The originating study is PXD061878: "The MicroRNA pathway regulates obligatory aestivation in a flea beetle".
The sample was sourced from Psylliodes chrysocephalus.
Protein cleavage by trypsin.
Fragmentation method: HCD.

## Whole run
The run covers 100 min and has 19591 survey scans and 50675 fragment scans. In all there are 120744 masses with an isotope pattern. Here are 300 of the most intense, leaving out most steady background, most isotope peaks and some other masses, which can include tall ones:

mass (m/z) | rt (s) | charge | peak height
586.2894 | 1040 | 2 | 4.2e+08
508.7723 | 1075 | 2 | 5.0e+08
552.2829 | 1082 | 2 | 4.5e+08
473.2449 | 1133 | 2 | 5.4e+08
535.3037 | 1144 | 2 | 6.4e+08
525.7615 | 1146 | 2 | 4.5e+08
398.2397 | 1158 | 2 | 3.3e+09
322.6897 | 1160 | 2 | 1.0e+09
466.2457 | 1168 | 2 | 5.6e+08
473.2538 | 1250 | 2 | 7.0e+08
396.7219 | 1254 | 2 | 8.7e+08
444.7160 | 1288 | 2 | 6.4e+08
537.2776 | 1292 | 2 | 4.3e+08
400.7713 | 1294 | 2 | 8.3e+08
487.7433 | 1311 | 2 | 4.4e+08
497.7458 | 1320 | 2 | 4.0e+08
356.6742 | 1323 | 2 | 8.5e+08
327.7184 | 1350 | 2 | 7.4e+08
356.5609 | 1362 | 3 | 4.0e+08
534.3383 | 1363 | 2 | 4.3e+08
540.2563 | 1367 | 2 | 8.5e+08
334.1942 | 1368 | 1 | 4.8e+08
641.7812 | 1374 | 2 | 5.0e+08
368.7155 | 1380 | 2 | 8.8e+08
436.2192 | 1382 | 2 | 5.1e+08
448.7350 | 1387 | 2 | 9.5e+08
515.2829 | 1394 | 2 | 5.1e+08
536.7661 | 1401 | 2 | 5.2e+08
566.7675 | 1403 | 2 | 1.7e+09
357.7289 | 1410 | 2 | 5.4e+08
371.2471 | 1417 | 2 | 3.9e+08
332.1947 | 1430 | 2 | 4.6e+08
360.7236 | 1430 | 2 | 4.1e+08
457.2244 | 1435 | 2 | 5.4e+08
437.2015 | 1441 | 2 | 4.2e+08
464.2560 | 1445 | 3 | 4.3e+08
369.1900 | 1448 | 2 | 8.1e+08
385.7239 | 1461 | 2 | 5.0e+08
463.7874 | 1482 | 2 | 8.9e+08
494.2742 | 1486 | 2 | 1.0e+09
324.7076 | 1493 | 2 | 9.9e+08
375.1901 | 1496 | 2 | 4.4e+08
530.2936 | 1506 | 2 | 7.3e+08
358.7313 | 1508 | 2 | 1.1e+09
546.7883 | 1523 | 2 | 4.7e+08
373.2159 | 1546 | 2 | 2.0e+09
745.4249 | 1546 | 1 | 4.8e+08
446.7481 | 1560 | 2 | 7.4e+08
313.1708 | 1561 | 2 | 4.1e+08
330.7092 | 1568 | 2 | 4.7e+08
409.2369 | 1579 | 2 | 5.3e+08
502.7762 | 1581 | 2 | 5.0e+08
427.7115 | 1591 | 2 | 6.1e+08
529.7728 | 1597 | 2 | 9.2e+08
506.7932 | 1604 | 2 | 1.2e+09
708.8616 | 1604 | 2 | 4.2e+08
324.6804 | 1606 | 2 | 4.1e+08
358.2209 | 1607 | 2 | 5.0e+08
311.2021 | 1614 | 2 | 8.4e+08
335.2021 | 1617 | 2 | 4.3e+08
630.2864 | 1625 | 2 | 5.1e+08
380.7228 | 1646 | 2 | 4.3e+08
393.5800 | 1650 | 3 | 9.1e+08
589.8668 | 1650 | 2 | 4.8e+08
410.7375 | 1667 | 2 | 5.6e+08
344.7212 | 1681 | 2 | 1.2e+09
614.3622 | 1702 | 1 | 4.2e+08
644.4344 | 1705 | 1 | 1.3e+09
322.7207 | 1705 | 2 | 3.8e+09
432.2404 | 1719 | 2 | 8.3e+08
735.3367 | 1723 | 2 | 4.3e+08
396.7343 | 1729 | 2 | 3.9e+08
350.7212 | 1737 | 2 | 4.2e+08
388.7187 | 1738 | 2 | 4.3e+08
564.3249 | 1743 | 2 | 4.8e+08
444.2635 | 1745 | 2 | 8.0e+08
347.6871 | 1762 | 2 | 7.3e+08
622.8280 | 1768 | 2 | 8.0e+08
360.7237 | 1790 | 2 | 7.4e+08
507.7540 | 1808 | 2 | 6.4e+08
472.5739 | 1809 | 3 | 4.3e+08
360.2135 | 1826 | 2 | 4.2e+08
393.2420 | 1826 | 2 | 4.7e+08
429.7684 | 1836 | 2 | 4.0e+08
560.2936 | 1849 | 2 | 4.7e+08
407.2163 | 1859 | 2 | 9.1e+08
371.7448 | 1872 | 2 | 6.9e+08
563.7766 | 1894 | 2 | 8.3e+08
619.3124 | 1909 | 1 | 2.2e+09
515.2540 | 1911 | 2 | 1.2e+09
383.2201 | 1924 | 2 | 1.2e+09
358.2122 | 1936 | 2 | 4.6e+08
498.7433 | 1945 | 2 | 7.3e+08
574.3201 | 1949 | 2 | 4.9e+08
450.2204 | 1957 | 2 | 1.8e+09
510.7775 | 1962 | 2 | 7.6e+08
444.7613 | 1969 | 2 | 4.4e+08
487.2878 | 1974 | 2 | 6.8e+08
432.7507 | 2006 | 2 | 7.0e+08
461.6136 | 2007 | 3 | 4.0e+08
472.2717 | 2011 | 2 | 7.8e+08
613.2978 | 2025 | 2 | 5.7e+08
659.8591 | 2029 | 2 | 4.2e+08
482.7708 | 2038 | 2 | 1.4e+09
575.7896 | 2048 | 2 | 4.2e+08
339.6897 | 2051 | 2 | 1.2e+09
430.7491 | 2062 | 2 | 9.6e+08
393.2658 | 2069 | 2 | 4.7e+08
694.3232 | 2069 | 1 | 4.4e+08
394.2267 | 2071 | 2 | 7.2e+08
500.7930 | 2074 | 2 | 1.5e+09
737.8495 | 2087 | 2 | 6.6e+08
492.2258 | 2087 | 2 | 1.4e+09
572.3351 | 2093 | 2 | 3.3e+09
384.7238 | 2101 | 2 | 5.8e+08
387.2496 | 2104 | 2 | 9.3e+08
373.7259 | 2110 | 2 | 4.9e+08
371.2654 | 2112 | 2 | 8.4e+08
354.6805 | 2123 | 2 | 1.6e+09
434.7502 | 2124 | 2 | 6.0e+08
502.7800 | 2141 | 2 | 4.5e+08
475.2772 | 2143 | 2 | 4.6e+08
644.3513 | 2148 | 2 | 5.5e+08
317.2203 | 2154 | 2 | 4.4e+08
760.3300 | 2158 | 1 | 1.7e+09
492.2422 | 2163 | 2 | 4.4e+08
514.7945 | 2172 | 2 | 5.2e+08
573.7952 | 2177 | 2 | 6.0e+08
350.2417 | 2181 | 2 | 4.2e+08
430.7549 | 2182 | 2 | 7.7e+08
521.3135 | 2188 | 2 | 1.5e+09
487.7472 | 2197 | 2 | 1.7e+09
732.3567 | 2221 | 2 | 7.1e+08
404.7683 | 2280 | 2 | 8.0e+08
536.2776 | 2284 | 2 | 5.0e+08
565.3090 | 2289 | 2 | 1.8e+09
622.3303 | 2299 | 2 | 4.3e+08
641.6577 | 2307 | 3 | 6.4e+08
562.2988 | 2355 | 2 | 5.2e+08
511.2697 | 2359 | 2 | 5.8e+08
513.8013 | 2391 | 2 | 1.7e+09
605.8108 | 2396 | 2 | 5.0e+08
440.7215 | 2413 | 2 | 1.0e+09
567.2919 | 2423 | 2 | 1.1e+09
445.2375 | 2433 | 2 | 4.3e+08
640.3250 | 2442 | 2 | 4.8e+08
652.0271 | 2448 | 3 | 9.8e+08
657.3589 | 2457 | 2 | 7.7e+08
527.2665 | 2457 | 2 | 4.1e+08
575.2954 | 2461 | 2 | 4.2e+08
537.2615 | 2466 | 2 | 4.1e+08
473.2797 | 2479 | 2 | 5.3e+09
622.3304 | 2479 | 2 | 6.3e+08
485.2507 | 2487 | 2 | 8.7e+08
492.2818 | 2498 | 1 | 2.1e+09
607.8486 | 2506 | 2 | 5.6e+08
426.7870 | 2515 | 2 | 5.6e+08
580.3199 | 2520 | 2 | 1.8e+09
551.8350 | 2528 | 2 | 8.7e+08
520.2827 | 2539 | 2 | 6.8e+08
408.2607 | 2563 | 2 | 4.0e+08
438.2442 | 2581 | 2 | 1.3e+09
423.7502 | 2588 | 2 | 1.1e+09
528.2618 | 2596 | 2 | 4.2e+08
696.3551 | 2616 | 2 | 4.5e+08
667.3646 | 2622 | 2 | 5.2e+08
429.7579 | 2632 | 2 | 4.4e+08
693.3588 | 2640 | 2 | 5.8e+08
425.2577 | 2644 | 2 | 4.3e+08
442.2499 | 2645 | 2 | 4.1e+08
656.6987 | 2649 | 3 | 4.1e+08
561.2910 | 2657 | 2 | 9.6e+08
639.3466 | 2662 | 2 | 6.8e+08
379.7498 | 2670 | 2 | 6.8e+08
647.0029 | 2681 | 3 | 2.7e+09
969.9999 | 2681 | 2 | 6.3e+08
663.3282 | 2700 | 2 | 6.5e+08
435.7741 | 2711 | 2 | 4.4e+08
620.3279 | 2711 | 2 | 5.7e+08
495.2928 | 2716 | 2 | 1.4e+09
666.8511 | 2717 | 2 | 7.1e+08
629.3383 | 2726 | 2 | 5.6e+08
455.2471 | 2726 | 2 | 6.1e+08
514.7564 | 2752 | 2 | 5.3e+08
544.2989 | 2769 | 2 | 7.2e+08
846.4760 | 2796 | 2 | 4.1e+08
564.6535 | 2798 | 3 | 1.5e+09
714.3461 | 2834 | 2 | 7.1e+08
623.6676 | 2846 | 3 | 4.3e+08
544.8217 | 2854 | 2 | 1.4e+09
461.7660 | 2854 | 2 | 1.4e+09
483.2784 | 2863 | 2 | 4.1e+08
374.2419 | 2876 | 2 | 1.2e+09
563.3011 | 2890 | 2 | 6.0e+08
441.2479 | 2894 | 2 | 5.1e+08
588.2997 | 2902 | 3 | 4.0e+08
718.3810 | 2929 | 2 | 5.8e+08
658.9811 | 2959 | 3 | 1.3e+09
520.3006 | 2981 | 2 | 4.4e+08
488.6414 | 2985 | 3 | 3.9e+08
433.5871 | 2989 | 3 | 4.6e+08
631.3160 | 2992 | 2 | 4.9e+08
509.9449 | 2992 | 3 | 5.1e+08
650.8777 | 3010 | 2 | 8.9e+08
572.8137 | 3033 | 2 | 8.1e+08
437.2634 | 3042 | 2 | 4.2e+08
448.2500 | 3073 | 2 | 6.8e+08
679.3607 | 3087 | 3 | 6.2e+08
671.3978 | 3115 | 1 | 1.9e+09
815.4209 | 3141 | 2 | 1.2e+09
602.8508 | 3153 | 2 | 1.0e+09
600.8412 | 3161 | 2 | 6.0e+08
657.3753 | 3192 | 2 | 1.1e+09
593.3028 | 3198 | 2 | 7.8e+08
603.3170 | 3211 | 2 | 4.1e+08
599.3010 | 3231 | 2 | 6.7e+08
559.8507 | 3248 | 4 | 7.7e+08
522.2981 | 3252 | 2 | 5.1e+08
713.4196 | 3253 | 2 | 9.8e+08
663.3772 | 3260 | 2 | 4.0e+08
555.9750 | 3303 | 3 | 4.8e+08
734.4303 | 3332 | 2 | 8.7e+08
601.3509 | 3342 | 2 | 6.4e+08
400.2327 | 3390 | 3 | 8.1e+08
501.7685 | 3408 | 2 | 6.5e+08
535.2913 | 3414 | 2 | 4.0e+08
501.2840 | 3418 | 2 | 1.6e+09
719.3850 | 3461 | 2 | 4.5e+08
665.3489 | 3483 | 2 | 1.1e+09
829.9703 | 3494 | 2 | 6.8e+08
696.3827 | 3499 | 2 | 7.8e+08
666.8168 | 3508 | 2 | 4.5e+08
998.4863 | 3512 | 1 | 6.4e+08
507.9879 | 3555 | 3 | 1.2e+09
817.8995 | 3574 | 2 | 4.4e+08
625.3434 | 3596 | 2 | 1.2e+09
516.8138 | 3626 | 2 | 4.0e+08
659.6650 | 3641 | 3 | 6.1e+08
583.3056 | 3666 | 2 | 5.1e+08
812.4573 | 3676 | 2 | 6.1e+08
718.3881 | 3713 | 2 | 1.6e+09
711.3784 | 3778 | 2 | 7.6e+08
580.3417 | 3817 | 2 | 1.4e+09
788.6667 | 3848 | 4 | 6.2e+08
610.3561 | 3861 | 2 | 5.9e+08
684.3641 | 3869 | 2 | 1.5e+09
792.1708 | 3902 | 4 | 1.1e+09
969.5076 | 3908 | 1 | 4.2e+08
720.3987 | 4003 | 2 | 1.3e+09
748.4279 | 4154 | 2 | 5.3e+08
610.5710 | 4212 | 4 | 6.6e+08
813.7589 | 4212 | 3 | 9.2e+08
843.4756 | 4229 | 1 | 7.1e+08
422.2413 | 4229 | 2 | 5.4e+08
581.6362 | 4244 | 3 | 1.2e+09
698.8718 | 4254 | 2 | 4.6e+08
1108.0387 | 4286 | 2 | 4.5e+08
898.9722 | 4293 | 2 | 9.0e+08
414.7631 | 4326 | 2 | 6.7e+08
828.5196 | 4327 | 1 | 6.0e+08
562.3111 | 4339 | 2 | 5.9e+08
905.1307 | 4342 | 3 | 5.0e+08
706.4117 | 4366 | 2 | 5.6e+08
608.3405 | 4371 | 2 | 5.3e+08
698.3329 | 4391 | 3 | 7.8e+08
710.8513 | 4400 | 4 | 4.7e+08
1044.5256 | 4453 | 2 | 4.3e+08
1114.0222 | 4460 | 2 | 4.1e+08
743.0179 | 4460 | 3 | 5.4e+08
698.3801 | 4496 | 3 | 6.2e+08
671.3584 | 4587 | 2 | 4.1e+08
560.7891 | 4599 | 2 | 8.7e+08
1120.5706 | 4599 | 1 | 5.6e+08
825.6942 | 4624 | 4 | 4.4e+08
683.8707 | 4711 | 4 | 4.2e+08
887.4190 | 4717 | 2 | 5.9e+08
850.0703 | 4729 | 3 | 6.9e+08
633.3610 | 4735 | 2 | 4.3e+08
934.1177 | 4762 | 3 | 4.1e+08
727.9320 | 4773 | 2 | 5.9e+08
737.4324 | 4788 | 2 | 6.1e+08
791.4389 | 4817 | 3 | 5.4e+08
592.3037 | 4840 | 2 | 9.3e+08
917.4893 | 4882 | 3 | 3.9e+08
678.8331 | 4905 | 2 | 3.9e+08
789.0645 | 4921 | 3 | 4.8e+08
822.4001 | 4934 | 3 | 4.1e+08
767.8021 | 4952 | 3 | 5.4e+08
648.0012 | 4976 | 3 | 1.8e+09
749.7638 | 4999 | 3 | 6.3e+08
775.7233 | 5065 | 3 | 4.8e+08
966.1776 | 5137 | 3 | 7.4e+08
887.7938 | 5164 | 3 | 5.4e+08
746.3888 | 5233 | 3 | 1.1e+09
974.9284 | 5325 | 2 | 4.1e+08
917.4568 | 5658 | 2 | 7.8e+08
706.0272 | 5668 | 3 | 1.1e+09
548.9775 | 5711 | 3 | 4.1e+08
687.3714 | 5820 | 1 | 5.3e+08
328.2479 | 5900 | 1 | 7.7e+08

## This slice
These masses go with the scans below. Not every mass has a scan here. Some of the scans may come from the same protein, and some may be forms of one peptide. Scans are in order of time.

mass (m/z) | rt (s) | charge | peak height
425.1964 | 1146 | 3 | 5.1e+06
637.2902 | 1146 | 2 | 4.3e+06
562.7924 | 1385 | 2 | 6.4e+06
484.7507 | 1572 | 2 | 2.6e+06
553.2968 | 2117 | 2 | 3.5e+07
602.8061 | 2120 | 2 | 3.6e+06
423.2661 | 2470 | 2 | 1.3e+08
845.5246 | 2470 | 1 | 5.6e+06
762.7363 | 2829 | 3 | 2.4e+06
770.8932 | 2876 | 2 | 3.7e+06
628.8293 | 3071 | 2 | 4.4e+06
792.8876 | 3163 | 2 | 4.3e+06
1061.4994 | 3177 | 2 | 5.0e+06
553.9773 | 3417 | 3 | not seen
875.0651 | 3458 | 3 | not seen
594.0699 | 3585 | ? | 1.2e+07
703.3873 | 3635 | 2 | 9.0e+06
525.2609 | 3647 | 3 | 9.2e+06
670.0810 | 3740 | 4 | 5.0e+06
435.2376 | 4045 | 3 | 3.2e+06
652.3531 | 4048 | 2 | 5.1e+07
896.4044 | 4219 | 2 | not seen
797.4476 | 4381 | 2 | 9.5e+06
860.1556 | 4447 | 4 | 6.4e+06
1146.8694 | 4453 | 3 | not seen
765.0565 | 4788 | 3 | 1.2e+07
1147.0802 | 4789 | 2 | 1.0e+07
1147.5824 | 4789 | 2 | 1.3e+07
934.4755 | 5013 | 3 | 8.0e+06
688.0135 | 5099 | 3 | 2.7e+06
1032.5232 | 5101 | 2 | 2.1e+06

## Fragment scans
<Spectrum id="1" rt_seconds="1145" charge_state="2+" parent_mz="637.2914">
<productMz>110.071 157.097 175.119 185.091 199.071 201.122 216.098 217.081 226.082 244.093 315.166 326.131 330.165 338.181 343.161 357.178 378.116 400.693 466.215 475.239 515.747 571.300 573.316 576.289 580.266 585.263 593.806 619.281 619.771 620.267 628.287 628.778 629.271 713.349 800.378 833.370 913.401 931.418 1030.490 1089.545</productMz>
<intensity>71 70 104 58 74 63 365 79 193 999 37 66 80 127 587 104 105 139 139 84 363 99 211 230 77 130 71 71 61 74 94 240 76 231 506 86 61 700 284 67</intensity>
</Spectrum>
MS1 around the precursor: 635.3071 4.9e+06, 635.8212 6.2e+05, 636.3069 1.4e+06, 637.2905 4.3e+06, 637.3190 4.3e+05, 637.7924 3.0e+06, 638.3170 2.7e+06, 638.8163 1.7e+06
Best hit: NEVMSHTNWR [high, 99%]
Peak identities: 110.071 -> imm. H | 175.119 -> y1 | 216.098 -> a2 | 226.082 -> b2-H2O | 244.093 -> b2 | 315.166 -> a3 | 326.131 -> b3-NH3 | 343.161 -> b3 | 357.178 -> y5++ | 400.693 -> y6++ | 466.215 -> y7++ | 475.239 -> y3 | 515.747 -> y8++ | 576.289 -> y4 | 580.266 -> y9++ | 628.287 -> precursor-H2O++ | 628.778 -> precursor-NH3++ | 713.349 -> y5 | 800.378 -> y6 | 931.418 -> y7 | 1030.490 -> y8

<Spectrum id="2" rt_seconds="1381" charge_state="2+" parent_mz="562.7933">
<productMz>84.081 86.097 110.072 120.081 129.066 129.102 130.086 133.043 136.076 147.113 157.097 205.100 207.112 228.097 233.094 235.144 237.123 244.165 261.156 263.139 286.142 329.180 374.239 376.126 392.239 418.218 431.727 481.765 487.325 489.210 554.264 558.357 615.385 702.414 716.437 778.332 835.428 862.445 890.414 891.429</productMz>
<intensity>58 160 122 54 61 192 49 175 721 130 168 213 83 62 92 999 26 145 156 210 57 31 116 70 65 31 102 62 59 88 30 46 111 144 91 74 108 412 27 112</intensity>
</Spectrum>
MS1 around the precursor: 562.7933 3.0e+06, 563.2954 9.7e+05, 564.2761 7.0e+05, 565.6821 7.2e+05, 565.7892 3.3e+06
Best hit: YVC[Carbamidomethyl]SGALINK [high, 99%]
Peak identities: 84.081 -> imm. K-NH3 | 86.097 -> imm. L/I | 129.066 -> int. GA | 129.102 -> y1-H2O | 130.086 -> y1-NH3 | 133.043 -> imm. C(cam) | 136.076 -> imm. Y | 147.113 -> y1 | 235.144 -> a2 | 261.156 -> y2 | 263.139 -> b2 | 329.180 -> int. SGAL | 374.239 -> y3 | 376.126 -> int. C[Carbamidomethyl]SGA | 431.727 -> y8++ | 487.325 -> y4 | 558.357 -> y5 | 615.385 -> y6 | 702.414 -> y7 | 862.445 -> y8

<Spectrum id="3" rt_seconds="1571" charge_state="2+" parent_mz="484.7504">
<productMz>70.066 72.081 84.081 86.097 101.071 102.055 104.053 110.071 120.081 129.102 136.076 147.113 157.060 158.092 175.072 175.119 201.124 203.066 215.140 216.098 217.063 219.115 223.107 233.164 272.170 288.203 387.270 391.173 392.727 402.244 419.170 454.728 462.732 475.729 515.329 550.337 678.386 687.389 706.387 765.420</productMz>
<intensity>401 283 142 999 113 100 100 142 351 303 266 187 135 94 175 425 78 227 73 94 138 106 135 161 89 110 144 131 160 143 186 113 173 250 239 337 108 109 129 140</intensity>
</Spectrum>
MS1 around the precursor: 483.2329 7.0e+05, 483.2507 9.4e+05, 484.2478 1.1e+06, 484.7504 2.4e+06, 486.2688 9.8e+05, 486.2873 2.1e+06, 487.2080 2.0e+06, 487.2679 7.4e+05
Best hit: SDSYINIR via the M+1 peak [fairly high, 90%]
Peak identities: 86.097 -> imm. L/I | 136.076 -> imm. Y | 158.092 -> y1-NH3 | 175.072 -> a2 | 175.119 -> y1 | 203.066 -> b2 | 288.203 -> y2 | 402.244 -> y3 | 475.729 -> precursor-NH3++ | 515.329 -> y4 | 678.386 -> y5 | 765.420 -> y6

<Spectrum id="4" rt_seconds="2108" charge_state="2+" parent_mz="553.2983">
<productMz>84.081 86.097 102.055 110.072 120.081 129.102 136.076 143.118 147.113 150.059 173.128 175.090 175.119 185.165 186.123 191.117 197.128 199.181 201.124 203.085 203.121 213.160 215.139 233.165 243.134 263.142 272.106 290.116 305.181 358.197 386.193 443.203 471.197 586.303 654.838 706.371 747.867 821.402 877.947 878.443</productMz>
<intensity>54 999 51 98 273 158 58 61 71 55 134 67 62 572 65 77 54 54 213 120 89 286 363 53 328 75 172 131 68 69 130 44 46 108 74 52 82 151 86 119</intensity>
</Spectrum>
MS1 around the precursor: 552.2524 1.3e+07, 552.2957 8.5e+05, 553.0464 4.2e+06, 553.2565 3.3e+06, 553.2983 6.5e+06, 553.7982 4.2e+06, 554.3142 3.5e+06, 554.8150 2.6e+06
Best hit: FADSPLLGTGK [low, 60%]
Peak identities: 84.081 -> imm. K-NH3 | 86.097 -> imm. L/I | 120.081 -> imm. F | 129.102 -> y1-H2O | 147.113 -> y1 | 186.123 -> y2-H2O | 191.117 -> a2 | 305.181 -> y3

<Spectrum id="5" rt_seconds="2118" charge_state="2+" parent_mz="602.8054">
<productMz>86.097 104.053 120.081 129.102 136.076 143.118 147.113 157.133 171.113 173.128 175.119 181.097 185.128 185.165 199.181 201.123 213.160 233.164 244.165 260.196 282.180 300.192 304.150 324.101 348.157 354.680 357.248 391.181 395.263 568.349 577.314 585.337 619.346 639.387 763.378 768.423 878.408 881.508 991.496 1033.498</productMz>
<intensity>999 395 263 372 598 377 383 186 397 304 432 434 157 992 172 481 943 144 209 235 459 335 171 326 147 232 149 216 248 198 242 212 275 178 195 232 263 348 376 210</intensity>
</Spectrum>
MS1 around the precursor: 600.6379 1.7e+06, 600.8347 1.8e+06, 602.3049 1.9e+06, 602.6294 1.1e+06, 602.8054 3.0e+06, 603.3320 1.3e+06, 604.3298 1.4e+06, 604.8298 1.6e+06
Best hit: YC[Carbamidomethyl]LEAPNPIK [high, 99%]
Peak identities: 86.097 -> imm. L/I | 129.102 -> y1-H2O | 136.076 -> imm. Y | 147.113 -> y1 | 260.196 -> y2 | 324.101 -> b2 | 357.248 -> y3 | 568.349 -> y5 | 639.387 -> y6 | 768.423 -> y7 | 881.508 -> y8

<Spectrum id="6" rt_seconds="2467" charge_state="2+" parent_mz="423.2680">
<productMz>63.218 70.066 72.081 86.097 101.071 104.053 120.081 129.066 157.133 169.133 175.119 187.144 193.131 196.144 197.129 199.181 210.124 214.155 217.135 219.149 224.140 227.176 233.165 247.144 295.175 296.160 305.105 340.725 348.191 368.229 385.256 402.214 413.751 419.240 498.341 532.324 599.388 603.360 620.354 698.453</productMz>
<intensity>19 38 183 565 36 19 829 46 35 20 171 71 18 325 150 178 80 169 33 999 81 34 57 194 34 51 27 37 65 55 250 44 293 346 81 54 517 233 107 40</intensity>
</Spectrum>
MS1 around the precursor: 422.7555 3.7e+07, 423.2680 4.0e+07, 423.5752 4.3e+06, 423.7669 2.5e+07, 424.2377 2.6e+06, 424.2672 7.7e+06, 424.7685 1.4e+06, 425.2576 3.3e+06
Best hit: FVTLPIR [high, 98%]
Peak identities: 70.066 -> imm. P | 72.081 -> imm. V | 86.097 -> imm. L/I | 120.081 -> imm. F | 175.119 -> y1 | 219.149 -> a2 | 247.144 -> b2 | 340.725 -> y6-H2O++ | 348.191 -> b3 | 368.229 -> y3-NH3 | 385.256 -> y3 | 498.341 -> y4 | 599.388 -> y5 | 698.453 -> y6

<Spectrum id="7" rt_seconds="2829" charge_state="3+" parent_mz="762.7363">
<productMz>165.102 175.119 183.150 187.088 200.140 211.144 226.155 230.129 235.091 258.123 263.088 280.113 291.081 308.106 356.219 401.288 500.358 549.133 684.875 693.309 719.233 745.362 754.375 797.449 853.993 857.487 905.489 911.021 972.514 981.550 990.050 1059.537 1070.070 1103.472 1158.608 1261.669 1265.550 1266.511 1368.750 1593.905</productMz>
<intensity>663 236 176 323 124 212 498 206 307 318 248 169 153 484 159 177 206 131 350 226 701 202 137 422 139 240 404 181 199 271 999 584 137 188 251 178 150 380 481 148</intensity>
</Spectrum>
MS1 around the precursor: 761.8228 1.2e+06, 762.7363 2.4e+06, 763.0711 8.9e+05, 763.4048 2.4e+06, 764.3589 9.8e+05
Best hit: FC[Carbamidomethyl]GTNLPKPIVSDNNEVIIR [high, 99%]
Peak identities: 175.119 -> y1 | 183.150 -> int. LP-CO | 211.144 -> int. LP | 226.155 -> int. PK | 280.113 -> a2 | 308.106 -> b2 | 401.288 -> y3 | 500.358 -> y4 | 684.875 -> y12++ | 693.309 -> b6 | 797.449 -> y14++ | 853.993 -> y15++ | 857.487 -> y7 | 911.021 -> y16++ | 972.514 -> y8 | 981.550 -> y18-NH3++ | 990.050 -> y18++ | 1059.537 -> y9 | 1070.070 -> y19++ | 1158.608 -> y10 | 1368.750 -> y12 | 1593.905 -> y14

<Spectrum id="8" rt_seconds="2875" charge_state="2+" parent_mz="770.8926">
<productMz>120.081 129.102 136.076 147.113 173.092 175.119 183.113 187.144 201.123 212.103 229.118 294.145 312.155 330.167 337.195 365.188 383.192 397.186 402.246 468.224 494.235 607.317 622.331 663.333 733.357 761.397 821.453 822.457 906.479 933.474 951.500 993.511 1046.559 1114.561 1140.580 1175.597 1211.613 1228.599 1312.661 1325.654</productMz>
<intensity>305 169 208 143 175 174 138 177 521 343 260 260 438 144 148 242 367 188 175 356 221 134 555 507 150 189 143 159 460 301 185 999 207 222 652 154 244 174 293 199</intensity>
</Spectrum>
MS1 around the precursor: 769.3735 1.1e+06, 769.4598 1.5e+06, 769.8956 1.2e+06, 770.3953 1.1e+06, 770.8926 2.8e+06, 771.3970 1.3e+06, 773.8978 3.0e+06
Best hit: EVTAFSGNIGYGGLR [high, 99%]
Peak identities: 120.081 -> imm. F | 136.076 -> imm. Y | 173.092 -> int. TA | 175.119 -> y1 | 201.123 -> a2 | 229.118 -> b2 | 312.155 -> b3-H2O | 330.167 -> b3 | 383.192 -> b4-H2O | 402.246 -> y4 | 622.331 -> y6 | 906.479 -> y9 | 993.511 -> y10 | 1140.580 -> y11 | 1211.613 -> y12 | 1312.661 -> y13

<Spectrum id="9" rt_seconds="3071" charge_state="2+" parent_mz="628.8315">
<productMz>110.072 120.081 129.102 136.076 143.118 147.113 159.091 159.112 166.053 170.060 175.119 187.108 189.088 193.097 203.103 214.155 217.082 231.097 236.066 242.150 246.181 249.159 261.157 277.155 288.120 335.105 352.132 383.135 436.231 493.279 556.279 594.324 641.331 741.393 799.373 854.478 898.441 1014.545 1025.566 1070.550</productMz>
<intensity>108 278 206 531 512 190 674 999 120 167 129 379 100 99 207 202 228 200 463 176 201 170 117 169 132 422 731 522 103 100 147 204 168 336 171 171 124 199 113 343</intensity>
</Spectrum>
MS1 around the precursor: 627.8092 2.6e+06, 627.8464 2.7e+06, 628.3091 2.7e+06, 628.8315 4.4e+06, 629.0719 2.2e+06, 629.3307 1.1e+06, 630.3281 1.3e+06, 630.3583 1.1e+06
Best hit: SVSELFTFQAK [high, 99%]
Peak identities: 120.081 -> imm. F | 129.102 -> y1-H2O | 147.113 -> y1 | 159.112 -> a2 | 187.108 -> b2 | 493.279 -> y4 | 594.324 -> y5 | 741.393 -> y6 | 854.478 -> y7 | 1070.550 -> y9

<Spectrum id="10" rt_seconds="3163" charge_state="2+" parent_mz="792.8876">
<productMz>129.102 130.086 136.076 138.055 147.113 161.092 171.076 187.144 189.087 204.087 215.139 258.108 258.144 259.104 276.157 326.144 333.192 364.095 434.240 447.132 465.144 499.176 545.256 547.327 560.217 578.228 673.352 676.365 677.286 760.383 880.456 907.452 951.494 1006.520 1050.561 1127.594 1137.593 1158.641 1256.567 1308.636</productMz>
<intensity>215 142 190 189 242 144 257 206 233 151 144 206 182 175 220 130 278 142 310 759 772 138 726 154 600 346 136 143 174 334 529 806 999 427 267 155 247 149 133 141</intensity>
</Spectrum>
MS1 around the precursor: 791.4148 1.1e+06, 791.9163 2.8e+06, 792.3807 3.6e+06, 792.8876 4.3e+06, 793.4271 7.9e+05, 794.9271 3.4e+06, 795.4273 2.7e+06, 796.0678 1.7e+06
Best hit: STSGNSVAGFELTWK via the M+1 peak [high, 98%]
Peak identities: 129.102 -> y1-H2O | 130.086 -> y1-NH3 | 147.113 -> y1 | 161.092 -> a2 | 171.076 -> b2-H2O | 189.087 -> b2 | 258.108 -> b3-H2O | 258.144 -> int. SVA | 259.104 -> int. SGN | 333.192 -> y2 | 434.240 -> y3 | 547.327 -> y4 | 676.365 -> y5 | 880.456 -> y7 | 951.494 -> y8 | 1050.561 -> y9 | 1137.593 -> y10

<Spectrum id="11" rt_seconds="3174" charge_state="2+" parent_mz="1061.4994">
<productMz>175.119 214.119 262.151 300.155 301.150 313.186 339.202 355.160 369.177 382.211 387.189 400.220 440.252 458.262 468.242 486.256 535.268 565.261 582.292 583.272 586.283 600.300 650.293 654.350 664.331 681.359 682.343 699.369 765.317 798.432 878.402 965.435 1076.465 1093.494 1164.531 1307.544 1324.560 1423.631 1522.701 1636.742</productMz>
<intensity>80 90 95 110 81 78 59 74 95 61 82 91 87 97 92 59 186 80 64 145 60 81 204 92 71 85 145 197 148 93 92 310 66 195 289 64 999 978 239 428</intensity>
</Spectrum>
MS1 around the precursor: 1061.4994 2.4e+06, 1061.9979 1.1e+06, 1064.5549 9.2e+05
Best hit: LGESVNVVC[Carbamidomethyl]AQSLDDC[Carbamidomethyl]LSR [high, 99%]
Peak identities: 175.119 -> y1 | 214.119 -> int. VN | 262.151 -> y2 | 300.155 -> b3 | 301.150 -> int. SVN | 313.186 -> int. VNV | 369.177 -> b4-H2O | 387.189 -> b4 | 400.220 -> int. SVNV | 458.262 -> a5 | 468.242 -> b5-H2O | 486.256 -> b5 | 535.268 -> y4 | 582.292 -> b6-H2O | 583.272 -> b6-NH3 | 600.300 -> b6 | 650.293 -> y5 | 681.359 -> b7-H2O | 682.343 -> b7-NH3 | 699.369 -> b7 | 765.317 -> y6 | 798.432 -> b8 | 878.402 -> y7 | 965.435 -> y8 | 1076.465 -> y9-NH3 | 1093.494 -> y9 | 1164.531 -> y10 | 1307.544 -> y11-NH3 | 1324.560 -> y11 | 1423.631 -> y12 | 1522.701 -> y13 | 1636.742 -> y14

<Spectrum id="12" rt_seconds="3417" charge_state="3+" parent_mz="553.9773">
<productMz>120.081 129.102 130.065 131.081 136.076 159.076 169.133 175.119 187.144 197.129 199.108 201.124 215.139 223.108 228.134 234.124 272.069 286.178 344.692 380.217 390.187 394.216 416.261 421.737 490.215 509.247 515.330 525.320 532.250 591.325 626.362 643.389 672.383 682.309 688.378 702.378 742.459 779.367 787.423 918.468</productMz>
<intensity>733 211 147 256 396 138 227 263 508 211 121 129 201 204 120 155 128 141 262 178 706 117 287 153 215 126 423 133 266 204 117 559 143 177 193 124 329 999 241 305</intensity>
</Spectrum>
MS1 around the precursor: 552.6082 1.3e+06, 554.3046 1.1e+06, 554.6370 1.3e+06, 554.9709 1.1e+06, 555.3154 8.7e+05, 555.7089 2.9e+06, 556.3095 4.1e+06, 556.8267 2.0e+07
Best hit: ISRFPWMVQVLQR [high, 99%]
Peak identities: 120.081 -> imm. F | 175.119 -> y1 | 201.124 -> b2 | 394.216 -> b6++ | 416.261 -> y3 | 515.330 -> y4 | 626.362 -> y5-NH3 | 643.389 -> y5 | 742.459 -> y6 | 787.423 -> b6 | 918.468 -> b7

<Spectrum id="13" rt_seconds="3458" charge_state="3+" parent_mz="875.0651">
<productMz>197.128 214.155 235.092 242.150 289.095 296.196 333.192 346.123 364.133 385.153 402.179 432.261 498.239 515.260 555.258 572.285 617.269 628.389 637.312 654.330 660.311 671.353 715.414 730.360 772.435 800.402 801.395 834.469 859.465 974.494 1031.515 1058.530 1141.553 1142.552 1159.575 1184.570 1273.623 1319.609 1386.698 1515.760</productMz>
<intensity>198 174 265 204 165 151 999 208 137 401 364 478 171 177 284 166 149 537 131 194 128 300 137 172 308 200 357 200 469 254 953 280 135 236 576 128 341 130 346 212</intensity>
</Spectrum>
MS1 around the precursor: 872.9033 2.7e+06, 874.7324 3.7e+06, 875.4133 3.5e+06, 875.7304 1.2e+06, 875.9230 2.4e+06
Best hit: QLC[Carbamidomethyl]IGVETGEDTC[Carbamidomethyl]QGDSGSPVVWK via the M+1 peak [high, 99%]
Peak identities: 197.128 -> int. PV | 214.155 -> a2 | 242.150 -> b2 | 289.095 -> int. C[Carbamidomethyl]Q | 296.196 -> int. PVV | 333.192 -> y2 | 346.123 -> int. EDT | 385.153 -> b3-NH3 | 402.179 -> b3 | 432.261 -> y3 | 498.239 -> b4-NH3 | 515.260 -> b4 | 555.258 -> b5-NH3 | 572.285 -> b5 | 628.389 -> y5 | 654.330 -> b6-NH3 | 660.311 -> y12++ | 671.353 -> b6 | 715.414 -> y6 | 772.435 -> y7 | 800.402 -> b7 | 859.465 -> y8 | 974.494 -> y9 | 1031.515 -> y10 | 1141.553 -> y11-H2O | 1142.552 -> y11-NH3 | 1159.575 -> y11 | 1319.609 -> y12

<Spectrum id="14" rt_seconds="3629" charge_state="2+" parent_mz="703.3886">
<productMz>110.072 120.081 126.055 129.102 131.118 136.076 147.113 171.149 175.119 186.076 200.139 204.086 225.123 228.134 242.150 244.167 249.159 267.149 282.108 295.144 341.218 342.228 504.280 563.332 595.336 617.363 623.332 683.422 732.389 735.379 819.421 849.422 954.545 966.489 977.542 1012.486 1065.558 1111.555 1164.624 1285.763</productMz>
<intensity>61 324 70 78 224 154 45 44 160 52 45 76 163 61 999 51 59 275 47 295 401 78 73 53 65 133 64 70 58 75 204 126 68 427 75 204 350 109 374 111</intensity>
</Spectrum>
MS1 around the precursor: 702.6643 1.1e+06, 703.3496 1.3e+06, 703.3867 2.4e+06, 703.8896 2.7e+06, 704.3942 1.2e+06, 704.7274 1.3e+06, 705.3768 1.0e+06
Best hit: LQVVFSDISLER [high, 99%]
Peak identities: 120.081 -> imm. F | 175.119 -> y1 | 200.139 -> int. QV-CO | 225.123 -> b2-NH3 | 228.134 -> int. QV | 242.150 -> b2 | 341.218 -> b3 | 504.280 -> y4 | 617.363 -> y5 | 732.389 -> y6 | 819.421 -> y7 | 966.489 -> y8 | 1065.558 -> y9 | 1164.624 -> y10

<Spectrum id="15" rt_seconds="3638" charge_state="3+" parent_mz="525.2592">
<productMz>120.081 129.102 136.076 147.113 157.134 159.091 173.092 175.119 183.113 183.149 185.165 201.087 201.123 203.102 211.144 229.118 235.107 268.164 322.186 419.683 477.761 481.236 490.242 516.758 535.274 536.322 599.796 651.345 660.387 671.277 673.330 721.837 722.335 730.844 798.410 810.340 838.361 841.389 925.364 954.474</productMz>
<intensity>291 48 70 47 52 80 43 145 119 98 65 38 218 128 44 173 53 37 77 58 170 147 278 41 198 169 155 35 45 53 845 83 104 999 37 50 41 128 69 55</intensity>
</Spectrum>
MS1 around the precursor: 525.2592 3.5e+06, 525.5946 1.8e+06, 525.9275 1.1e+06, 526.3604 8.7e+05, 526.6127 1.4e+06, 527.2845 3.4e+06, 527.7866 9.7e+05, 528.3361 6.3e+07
Best hit: IDFEDRFDLTFR [high, 99%]
Peak identities: 120.081 -> imm. F | 175.119 -> y1 | 201.123 -> a2 | 229.118 -> b2 | 322.186 -> y2 | 477.761 -> y7++ | 535.274 -> y8++ | 536.322 -> y4 | 599.796 -> y9++ | 651.345 -> y5 | 673.330 -> y10++ | 721.837 -> y11-H2O++ | 722.335 -> y11-NH3++ | 730.844 -> y11++ | 798.410 -> y6

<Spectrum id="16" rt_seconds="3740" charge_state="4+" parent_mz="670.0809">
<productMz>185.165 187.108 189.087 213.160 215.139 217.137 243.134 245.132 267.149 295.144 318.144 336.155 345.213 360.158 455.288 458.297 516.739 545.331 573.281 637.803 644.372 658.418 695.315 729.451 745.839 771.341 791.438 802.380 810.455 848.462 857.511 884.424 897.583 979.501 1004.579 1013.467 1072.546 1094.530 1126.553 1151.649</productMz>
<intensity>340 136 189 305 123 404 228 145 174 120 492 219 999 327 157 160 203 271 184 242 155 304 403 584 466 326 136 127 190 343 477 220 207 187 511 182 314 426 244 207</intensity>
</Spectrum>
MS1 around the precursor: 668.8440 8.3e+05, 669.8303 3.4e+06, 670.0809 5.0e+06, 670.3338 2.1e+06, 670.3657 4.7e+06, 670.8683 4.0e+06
Best hit: IALHFVEFDLTDEISDRPDGSGNK via the M+2 peak [fairly high, 90%]
Peak identities: 516.739 -> y10++ | 573.281 -> y11++ | 637.803 -> y12++ | 695.315 -> y13++ | 745.839 -> y14++ | 802.380 -> y15++ | 810.455 -> b7 | 1072.546 -> b9

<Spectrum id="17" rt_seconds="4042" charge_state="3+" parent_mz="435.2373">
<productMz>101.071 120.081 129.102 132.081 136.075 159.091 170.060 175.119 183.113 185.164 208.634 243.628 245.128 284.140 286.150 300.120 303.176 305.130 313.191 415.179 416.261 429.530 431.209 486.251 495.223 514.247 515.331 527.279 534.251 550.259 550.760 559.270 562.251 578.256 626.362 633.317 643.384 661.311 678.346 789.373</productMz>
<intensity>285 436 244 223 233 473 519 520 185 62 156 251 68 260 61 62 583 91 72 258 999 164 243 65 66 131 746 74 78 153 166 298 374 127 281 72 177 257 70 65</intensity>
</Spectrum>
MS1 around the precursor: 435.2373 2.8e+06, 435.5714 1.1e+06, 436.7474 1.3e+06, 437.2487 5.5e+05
Against scan 12, the neutral mass is about 356.22 Da lighter. The peaks in common include scan 12's y1, y3, y4 and y5. Moved by the same mass: that scan's b6 to 431.209 (b3 here), b7 to 562.251 (b4 here).
Best hit: FPWMVQVLQR [high, 99%]
Peak identities: 101.071 -> imm. Q | 120.081 -> imm. F | 159.091 -> imm. W | 175.119 -> y1 | 208.634 -> y3++ | 245.128 -> b2 | 284.140 -> int. PW | 286.150 -> y2-NH3 | 303.176 -> y2 | 415.179 -> int. PWM | 416.261 -> y3 | 431.209 -> b3 | 514.247 -> int. PWMV | 515.331 -> y4 | 534.251 -> a4 | 562.251 -> b4 | 626.362 -> y5-NH3 | 633.317 -> a5 | 643.384 -> y5 | 661.311 -> b5 | 789.373 -> b6

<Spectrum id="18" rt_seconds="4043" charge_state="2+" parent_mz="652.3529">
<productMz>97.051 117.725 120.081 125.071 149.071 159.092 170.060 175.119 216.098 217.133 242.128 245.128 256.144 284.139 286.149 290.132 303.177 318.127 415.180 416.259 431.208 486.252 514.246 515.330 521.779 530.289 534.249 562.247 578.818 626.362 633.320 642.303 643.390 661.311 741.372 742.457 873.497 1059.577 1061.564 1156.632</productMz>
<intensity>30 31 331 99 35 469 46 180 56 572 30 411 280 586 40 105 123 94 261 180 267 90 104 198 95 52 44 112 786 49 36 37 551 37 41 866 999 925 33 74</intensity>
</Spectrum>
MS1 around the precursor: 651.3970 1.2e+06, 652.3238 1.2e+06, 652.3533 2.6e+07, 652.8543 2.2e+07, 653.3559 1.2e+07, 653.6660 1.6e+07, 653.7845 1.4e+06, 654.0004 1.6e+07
Same neutral mass as scan 17, at another charge and at about the same time. Shared peaks include scan 17's b3, b4, b5, y1, y2, y3, y4 and y5.
Best hit: FPWMVQVLQR [high, 99%]
Peak identities: 120.081 -> imm. F | 159.092 -> imm. W | 175.119 -> y1 | 217.133 -> a2 | 245.128 -> b2 | 256.144 -> int. PW-CO | 284.139 -> int. PW | 286.149 -> y2-NH3 | 290.132 -> int. WM-CO | 303.177 -> y2 | 318.127 -> int. WM | 415.180 -> int. PWM | 416.259 -> y3 | 431.208 -> b3 | 514.246 -> int. PWMV | 515.330 -> y4 | 521.779 -> y8-NH3++ | 530.289 -> y8++ | 534.249 -> a4 | 562.247 -> b4 | 578.818 -> y9++ | 626.362 -> y5-NH3 | 633.320 -> a5 | 642.303 -> int. PWMVQ | 643.390 -> y5 | 661.311 -> b5 | 741.372 -> int. PWMVQV | 742.457 -> y6 | 873.497 -> y7 | 1059.577 -> y8 | 1156.632 -> y9

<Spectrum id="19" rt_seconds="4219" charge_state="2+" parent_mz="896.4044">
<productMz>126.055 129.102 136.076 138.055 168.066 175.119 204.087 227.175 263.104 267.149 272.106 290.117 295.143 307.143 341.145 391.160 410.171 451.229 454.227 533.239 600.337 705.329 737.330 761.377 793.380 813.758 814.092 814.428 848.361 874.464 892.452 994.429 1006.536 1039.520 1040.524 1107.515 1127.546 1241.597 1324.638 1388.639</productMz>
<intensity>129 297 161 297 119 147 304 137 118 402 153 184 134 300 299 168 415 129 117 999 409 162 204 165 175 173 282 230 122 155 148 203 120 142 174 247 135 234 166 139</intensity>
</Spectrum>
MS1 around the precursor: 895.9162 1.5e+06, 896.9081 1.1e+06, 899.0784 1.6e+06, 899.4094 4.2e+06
Best hit: FFDFQLEQGFPEC[Carbamidomethyl]K [high, 99%]
Peak identities: 129.102 -> y1-H2O | 267.149 -> a2 | 290.117 -> y2-NH3 | 295.143 -> b2 | 307.143 -> y2 | 391.160 -> int. DFQ | 410.171 -> b3 | 533.239 -> y4 | 737.330 -> y6 | 848.361 -> y7-NH3 | 994.429 -> y8 | 1107.515 -> y9

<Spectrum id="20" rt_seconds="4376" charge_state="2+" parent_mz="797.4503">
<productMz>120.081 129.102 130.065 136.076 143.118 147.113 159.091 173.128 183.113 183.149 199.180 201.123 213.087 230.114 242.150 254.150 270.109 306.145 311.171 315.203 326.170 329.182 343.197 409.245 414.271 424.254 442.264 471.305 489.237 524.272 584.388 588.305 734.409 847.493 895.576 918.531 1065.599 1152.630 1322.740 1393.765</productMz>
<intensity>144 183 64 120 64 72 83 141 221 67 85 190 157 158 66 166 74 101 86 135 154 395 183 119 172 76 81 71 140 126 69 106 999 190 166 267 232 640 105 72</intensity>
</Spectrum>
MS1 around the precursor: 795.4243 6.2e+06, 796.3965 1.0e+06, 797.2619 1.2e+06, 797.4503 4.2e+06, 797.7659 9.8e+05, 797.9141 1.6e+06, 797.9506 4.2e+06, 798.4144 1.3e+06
Best hit: VTAGISFAIPIDYVK [high, 99%]
Peak identities: 120.081 -> imm. F | 129.102 -> y1-H2O | 136.076 -> imm. Y | 147.113 -> y1 | 173.128 -> a2 | 183.113 -> b2-H2O | 201.123 -> b2 | 230.114 -> int. TAG | 242.150 -> int. AGI | 254.150 -> b3-H2O | 306.145 -> int. SFA | 311.171 -> b4-H2O | 326.170 -> int. PID | 329.182 -> b4 | 343.197 -> int. TAGI | 409.245 -> y3 | 414.271 -> a5 | 424.254 -> y7++ | 442.264 -> b5 | 489.237 -> int. PIDY | 524.272 -> y4 | 588.305 -> int. PIDYV | 734.409 -> y6 | 847.493 -> y7 | 918.531 -> y8 | 1065.599 -> y9 | 1152.630 -> y10 | 1322.740 -> y12 | 1393.765 -> y13

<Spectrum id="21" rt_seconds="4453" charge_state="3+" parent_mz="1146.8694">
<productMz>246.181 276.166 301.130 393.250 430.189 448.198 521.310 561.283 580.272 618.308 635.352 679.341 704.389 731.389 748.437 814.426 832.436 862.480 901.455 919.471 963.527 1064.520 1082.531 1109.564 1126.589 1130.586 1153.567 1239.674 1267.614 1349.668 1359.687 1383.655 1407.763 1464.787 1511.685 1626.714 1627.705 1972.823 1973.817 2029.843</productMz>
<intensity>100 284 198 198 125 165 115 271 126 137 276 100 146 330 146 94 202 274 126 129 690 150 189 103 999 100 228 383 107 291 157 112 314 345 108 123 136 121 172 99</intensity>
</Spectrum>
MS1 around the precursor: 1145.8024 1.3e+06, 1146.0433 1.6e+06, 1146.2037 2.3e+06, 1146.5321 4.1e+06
Best hit: HYFIGLTSYANDEDC[Carbamidomethyl]GEGPALYTNLNQFVK via the M+2 peak [high, 99%]
Peak identities: 246.181 -> y2 | 301.130 -> b2 | 393.250 -> y3 | 430.189 -> b3-H2O | 448.198 -> b3 | 521.310 -> y4 | 561.283 -> b4 | 618.308 -> b5 | 635.352 -> y5 | 704.389 -> y12++ | 731.389 -> b6 | 748.437 -> y6 | 814.426 -> b7-H2O | 832.436 -> b7 | 862.480 -> y7 | 901.455 -> b8-H2O | 919.471 -> b8 | 963.527 -> y8 | 1064.520 -> b9-H2O | 1082.531 -> b9 | 1109.564 -> y9-NH3 | 1126.589 -> y9 | 1153.567 -> b10 | 1239.674 -> y10 | 1267.614 -> b11 | 1407.763 -> y12 | 1464.787 -> y13 | 1511.685 -> b13 | 1626.714 -> b14 | 1627.705 -> b14 isotope | 2029.843 -> b18

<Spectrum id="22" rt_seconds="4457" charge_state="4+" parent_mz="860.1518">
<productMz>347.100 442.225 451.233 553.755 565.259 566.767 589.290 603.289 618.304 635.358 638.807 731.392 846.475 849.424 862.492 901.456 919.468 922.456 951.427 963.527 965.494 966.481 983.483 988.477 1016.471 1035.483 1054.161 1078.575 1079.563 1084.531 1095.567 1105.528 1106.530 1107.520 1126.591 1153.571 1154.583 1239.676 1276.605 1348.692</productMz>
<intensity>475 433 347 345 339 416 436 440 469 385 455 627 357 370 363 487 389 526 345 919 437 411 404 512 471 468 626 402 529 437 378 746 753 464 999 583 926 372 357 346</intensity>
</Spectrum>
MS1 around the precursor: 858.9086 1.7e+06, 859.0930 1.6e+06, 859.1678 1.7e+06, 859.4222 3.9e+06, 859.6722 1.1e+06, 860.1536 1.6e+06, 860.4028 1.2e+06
Best hit: HYFIGLTSYANDEDC[Carbamidomethyl]GEGPALYTNLNQFVK via the M+1 peak [fairly high, 90%]
Peak identities: 347.100 -> int. C[Carbamidomethyl]GE | 451.233 -> b8-H2O++ | 618.304 -> b5 | 635.358 -> y5 | 731.392 -> b6 | 901.456 -> b8-H2O | 919.468 -> b8 | 963.527 -> y8 | 1126.591 -> y9 | 1153.571 -> b10 | 1154.583 -> b10 isotope | 1239.676 -> y10

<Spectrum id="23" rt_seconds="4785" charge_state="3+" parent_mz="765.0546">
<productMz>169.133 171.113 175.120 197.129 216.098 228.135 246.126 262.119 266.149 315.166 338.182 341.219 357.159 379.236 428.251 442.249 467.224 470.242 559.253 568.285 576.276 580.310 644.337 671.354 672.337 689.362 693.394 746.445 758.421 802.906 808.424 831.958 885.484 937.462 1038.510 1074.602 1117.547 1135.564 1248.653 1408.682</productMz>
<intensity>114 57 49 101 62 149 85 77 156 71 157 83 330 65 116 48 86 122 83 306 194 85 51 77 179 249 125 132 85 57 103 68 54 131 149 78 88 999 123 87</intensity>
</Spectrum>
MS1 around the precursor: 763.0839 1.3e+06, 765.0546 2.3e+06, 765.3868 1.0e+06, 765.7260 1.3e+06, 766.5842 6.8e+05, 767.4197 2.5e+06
Best hit: FNTNVIPVC[Carbamidomethyl]LPTEDLLEYR [high, 99%]
Peak identities: 169.133 -> int. PV-CO | 175.120 -> y1 | 197.129 -> int. PV | 216.098 -> int. NT | 262.119 -> b2 | 315.166 -> int. TNV | 338.182 -> y2 | 357.159 -> int. PVC[Carbamidomethyl] | 428.251 -> int. TNVI | 467.224 -> y3 | 470.242 -> int. IPVC[Carbamidomethyl] | 559.253 -> b5-NH3 | 568.285 -> y9++ | 576.276 -> b5 | 580.310 -> y4 | 644.337 -> y16+++ | 671.354 -> b6-H2O | 672.337 -> b6-NH3 | 689.362 -> b6 | 693.394 -> y5 | 802.906 -> y13++ | 808.424 -> y6 | 885.484 -> b8 | 937.462 -> y7 | 1038.510 -> y8 | 1117.547 -> y9-H2O | 1135.564 -> y9 | 1248.653 -> y10 | 1408.682 -> y11

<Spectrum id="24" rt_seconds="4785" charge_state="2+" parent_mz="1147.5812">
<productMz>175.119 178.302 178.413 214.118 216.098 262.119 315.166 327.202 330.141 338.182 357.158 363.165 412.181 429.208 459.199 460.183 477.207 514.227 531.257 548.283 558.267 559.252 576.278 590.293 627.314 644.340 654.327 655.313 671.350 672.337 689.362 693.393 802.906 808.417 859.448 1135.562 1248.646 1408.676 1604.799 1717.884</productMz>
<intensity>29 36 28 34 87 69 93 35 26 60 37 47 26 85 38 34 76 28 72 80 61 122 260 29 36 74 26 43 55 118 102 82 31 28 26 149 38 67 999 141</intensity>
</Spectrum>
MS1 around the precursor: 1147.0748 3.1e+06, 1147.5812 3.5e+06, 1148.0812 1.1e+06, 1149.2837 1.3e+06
Best hit: FNTNVIPVC[Carbamidomethyl]LPTEDLLEYR via the M+1 peak [high, 99%]
Peak identities: 175.119 -> y1 | 214.118 -> int. NV | 216.098 -> int. NT | 262.119 -> b2 | 315.166 -> int. TNV | 327.202 -> int. NVI | 330.141 -> int. NTN | 338.182 -> y2 | 357.158 -> int. PVC[Carbamidomethyl] | 363.165 -> b3 | 429.208 -> int. NTNV | 459.199 -> b4-H2O | 460.183 -> b4-NH3 | 477.207 -> b4 | 548.283 -> a5 | 558.267 -> b5-H2O | 559.252 -> b5-NH3 | 576.278 -> b5 | 671.350 -> b6-H2O | 672.337 -> b6-NH3 | 689.362 -> b6 | 693.393 -> y5 | 802.906 -> y13++ | 808.417 -> y6 | 859.448 -> y14++ | 1135.562 -> y9 | 1248.646 -> y10 | 1408.676 -> y11 | 1604.799 -> y13 | 1717.884 -> y14

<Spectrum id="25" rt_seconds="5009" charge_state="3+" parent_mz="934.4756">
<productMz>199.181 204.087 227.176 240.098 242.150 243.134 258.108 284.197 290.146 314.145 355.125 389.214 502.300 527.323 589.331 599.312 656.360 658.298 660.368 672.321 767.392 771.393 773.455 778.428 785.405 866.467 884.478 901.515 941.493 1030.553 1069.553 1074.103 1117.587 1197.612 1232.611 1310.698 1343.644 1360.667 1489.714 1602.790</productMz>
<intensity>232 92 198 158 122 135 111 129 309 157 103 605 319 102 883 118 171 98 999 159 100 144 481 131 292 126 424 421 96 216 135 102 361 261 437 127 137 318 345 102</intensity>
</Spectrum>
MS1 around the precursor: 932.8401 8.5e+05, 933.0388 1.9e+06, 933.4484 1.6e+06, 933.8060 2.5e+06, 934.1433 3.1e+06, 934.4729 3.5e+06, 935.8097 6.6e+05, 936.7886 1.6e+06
Best hit: ILGATAEEVGQQIEQDSEQLASIVDR via the M+2 peak [high, 99%]
Peak identities: 199.181 -> a2 | 227.176 -> b2 | 240.098 -> int. EQ-H2O | 242.150 -> int. QI | 243.134 -> int. IE | 258.108 -> int. EQ | 284.197 -> b3 | 290.146 -> y2 | 314.145 -> int. GQQ | 389.214 -> y3 | 502.300 -> y4 | 527.323 -> b6 | 589.331 -> y5 | 656.360 -> b7 | 660.368 -> y6 | 672.321 -> y12-NH3++ | 767.392 -> b8-H2O | 773.455 -> y7 | 785.405 -> b8 | 866.467 -> b9-H2O | 884.478 -> b9 | 901.515 -> y8 | 941.493 -> b10 | 1030.553 -> y9 | 1069.553 -> b11 | 1117.587 -> y10 | 1197.612 -> b12 | 1232.611 -> y11 | 1310.698 -> b13 | 1360.667 -> y12 | 1489.714 -> y13 | 1602.790 -> y14

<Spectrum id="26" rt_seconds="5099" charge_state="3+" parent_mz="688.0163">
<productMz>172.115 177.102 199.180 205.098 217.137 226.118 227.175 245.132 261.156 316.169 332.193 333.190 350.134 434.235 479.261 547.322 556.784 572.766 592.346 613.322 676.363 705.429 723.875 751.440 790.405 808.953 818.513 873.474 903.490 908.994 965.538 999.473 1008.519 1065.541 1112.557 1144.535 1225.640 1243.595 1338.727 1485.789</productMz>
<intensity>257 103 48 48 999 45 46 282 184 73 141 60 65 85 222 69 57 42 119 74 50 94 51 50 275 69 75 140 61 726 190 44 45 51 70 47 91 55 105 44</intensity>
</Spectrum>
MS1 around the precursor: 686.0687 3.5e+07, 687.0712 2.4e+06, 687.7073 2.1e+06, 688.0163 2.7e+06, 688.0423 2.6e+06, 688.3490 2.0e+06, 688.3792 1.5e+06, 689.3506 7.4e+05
Best hit: GFYGEYILNTINELTGTR via the M+1 peak [fairly high, 90%]
Peak identities: 177.102 -> a2 | 205.098 -> b2 | 333.190 -> y3 | 434.235 -> y4 | 547.322 -> y5 | 676.363 -> y6 | 790.405 -> y7 | 903.490 -> y8

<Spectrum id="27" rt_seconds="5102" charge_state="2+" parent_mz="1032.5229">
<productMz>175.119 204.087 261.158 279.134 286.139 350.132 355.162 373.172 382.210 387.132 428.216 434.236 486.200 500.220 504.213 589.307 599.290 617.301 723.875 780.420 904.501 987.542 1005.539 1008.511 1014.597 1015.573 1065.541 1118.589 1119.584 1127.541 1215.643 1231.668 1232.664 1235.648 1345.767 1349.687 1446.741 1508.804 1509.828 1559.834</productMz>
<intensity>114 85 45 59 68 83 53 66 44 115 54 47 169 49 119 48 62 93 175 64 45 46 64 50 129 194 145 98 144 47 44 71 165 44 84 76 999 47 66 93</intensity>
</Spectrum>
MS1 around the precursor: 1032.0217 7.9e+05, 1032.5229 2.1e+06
Best hit: GFYGEYILNTINELTGTR via the M+3 peak [low, 60%]
Peak identities: 175.119 -> y1 | 434.236 -> y4 | 1118.589 -> y10 | 1119.584 -> y10 isotope | 1231.668 -> y11 | 1232.664 -> y11 isotope

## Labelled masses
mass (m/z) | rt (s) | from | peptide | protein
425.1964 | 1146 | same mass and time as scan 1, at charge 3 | NEVMSHTNWR | Peptidase S1 domain-containing protein (A0A9P0GAJ6)
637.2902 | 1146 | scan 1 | NEVMSHTNWR | Peptidase S1 domain-containing protein (A0A9P0GAJ6)
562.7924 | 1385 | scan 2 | YVC[Carbamidomethyl]SGALINK | Peptidase S1 domain-containing protein (A0A9P0GAJ6)
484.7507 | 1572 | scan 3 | SDSYINIR via the M+1 peak | Cubilin (A0A9P0G9V9)
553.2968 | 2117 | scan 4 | FADSPLLGTGK (uncertain) | Cubilin (A0A9P0G9V9), if the peptide is right
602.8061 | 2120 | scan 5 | YC[Carbamidomethyl]LEAPNPIK | Cubilin (A0A9P0G9V9)
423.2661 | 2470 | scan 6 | FVTLPIR | Peptidase S1 domain-containing protein (A0A9P0GAJ6)
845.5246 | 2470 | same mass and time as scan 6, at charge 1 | FVTLPIR | Peptidase S1 domain-containing protein (A0A9P0GAJ6)
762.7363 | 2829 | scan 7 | FC[Carbamidomethyl]GTNLPKPIVSDNNEVIIR | Cubilin (A0A9P0G9V9)
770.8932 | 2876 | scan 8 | EVTAFSGNIGYGGLR | Cubilin (A0A9P0G9V9)
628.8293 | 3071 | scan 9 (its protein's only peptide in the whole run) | SVSELFTFQAK | Replication protein A subunit (A0A9P0GDS2) (rests on one peptide)
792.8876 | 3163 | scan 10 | STSGNSVAGFELTWK via the M+1 peak | Cubilin (A0A9P0G9V9)
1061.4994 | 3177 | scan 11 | LGESVNVVC[Carbamidomethyl]AQSLDDC[Carbamidomethyl]LSR | Peptidase S1 domain-containing protein (A0A9P0GAJ6)
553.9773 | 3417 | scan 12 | ISRFPWMVQVLQR | Peptidase S1 domain-containing protein (A0A9P0GAJ6)
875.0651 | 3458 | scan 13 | QLC[Carbamidomethyl]IGVETGEDTC[Carbamidomethyl]QGDSGSPVVWK via the M+1 peak | Peptidase S1 domain-containing protein (A0A9P0GAJ6)
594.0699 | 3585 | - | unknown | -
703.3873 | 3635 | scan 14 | LQVVFSDISLER | Cubilin (A0A9P0G9V9)
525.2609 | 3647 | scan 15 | IDFEDRFDLTFR | Cubilin (A0A9P0G9V9)
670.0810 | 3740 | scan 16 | IALHFVEFDLTDEISDRPDGSGNK via the M+2 peak | Cubilin (A0A9P0G9V9)
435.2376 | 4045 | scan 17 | FPWMVQVLQR | Peptidase S1 domain-containing protein (A0A9P0GAJ6)
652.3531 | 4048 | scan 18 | FPWMVQVLQR | Peptidase S1 domain-containing protein (A0A9P0GAJ6)
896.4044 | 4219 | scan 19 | FFDFQLEQGFPEC[Carbamidomethyl]K | Cubilin (A0A9P0G9V9)
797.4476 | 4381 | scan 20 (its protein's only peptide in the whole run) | VTAGISFAIPIDYVK | Serine protease HTRA2, mitochondrial (A0A9P0CDE9) (rests on one peptide)
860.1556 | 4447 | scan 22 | HYFIGLTSYANDEDC[Carbamidomethyl]GEGPALYTNLNQFVK via the M+1 peak | Peptidase S1 domain-containing protein (A0A9P0GAJ6)
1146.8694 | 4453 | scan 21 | HYFIGLTSYANDEDC[Carbamidomethyl]GEGPALYTNLNQFVK via the M+2 peak | Peptidase S1 domain-containing protein (A0A9P0GAJ6)
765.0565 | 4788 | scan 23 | FNTNVIPVC[Carbamidomethyl]LPTEDLLEYR | Peptidase S1 domain-containing protein (A0A9P0GAJ6)
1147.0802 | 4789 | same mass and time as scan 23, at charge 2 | FNTNVIPVC[Carbamidomethyl]LPTEDLLEYR | Peptidase S1 domain-containing protein (A0A9P0GAJ6)
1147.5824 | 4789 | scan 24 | FNTNVIPVC[Carbamidomethyl]LPTEDLLEYR via the M+1 peak | Peptidase S1 domain-containing protein (A0A9P0GAJ6)
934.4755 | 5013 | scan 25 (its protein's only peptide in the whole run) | ILGATAEEVGQQIEQDSEQLASIVDR via the M+2 peak | Replication protein A subunit (A0A9P0GDS2) (rests on one peptide)
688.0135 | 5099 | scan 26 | GFYGEYILNTINELTGTR via the M+1 peak | Cubilin (A0A9P0G9V9)
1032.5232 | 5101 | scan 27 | GFYGEYILNTINELTGTR via the M+3 peak (uncertain) | Cubilin (A0A9P0G9V9), if the peptide is right

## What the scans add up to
- Scans 1, 2, 6, 11, 12, 13, 17, 18, 21, 22, 23 and 24: 9 peptides of Peptidase S1 domain-containing protein (PSYICH_LOCUS4044, A0A9P0GAJ6). These scans cover residues 21-30, 54-66, 78-87, 109-127, 160-178, 203-209, 226-249 and 258-287 of its 369 residues.
- Scans 3, 5, 7, 8, 10, 14, 15, 16, 19 and 26: 10 peptides of Cubilin (PSYICH_LOCUS4490, A0A9P0G9V9). These scans cover residues 591-605, 1249-1260, 1285-1294, 1899-1916, 2330-2341, 2478-2497, 3034-3047, 3121-3135, 3400-3423 and 3703-3710 of its 3737 residues. Scans 4 and 27 may belong here too.
- Scans 9 and 25: 2 peptides of Replication protein A subunit (PSYICH_LOCUS6886, A0A9P0GDS2). These scans cover residues 319-329 and 532-557 of its 612 residues.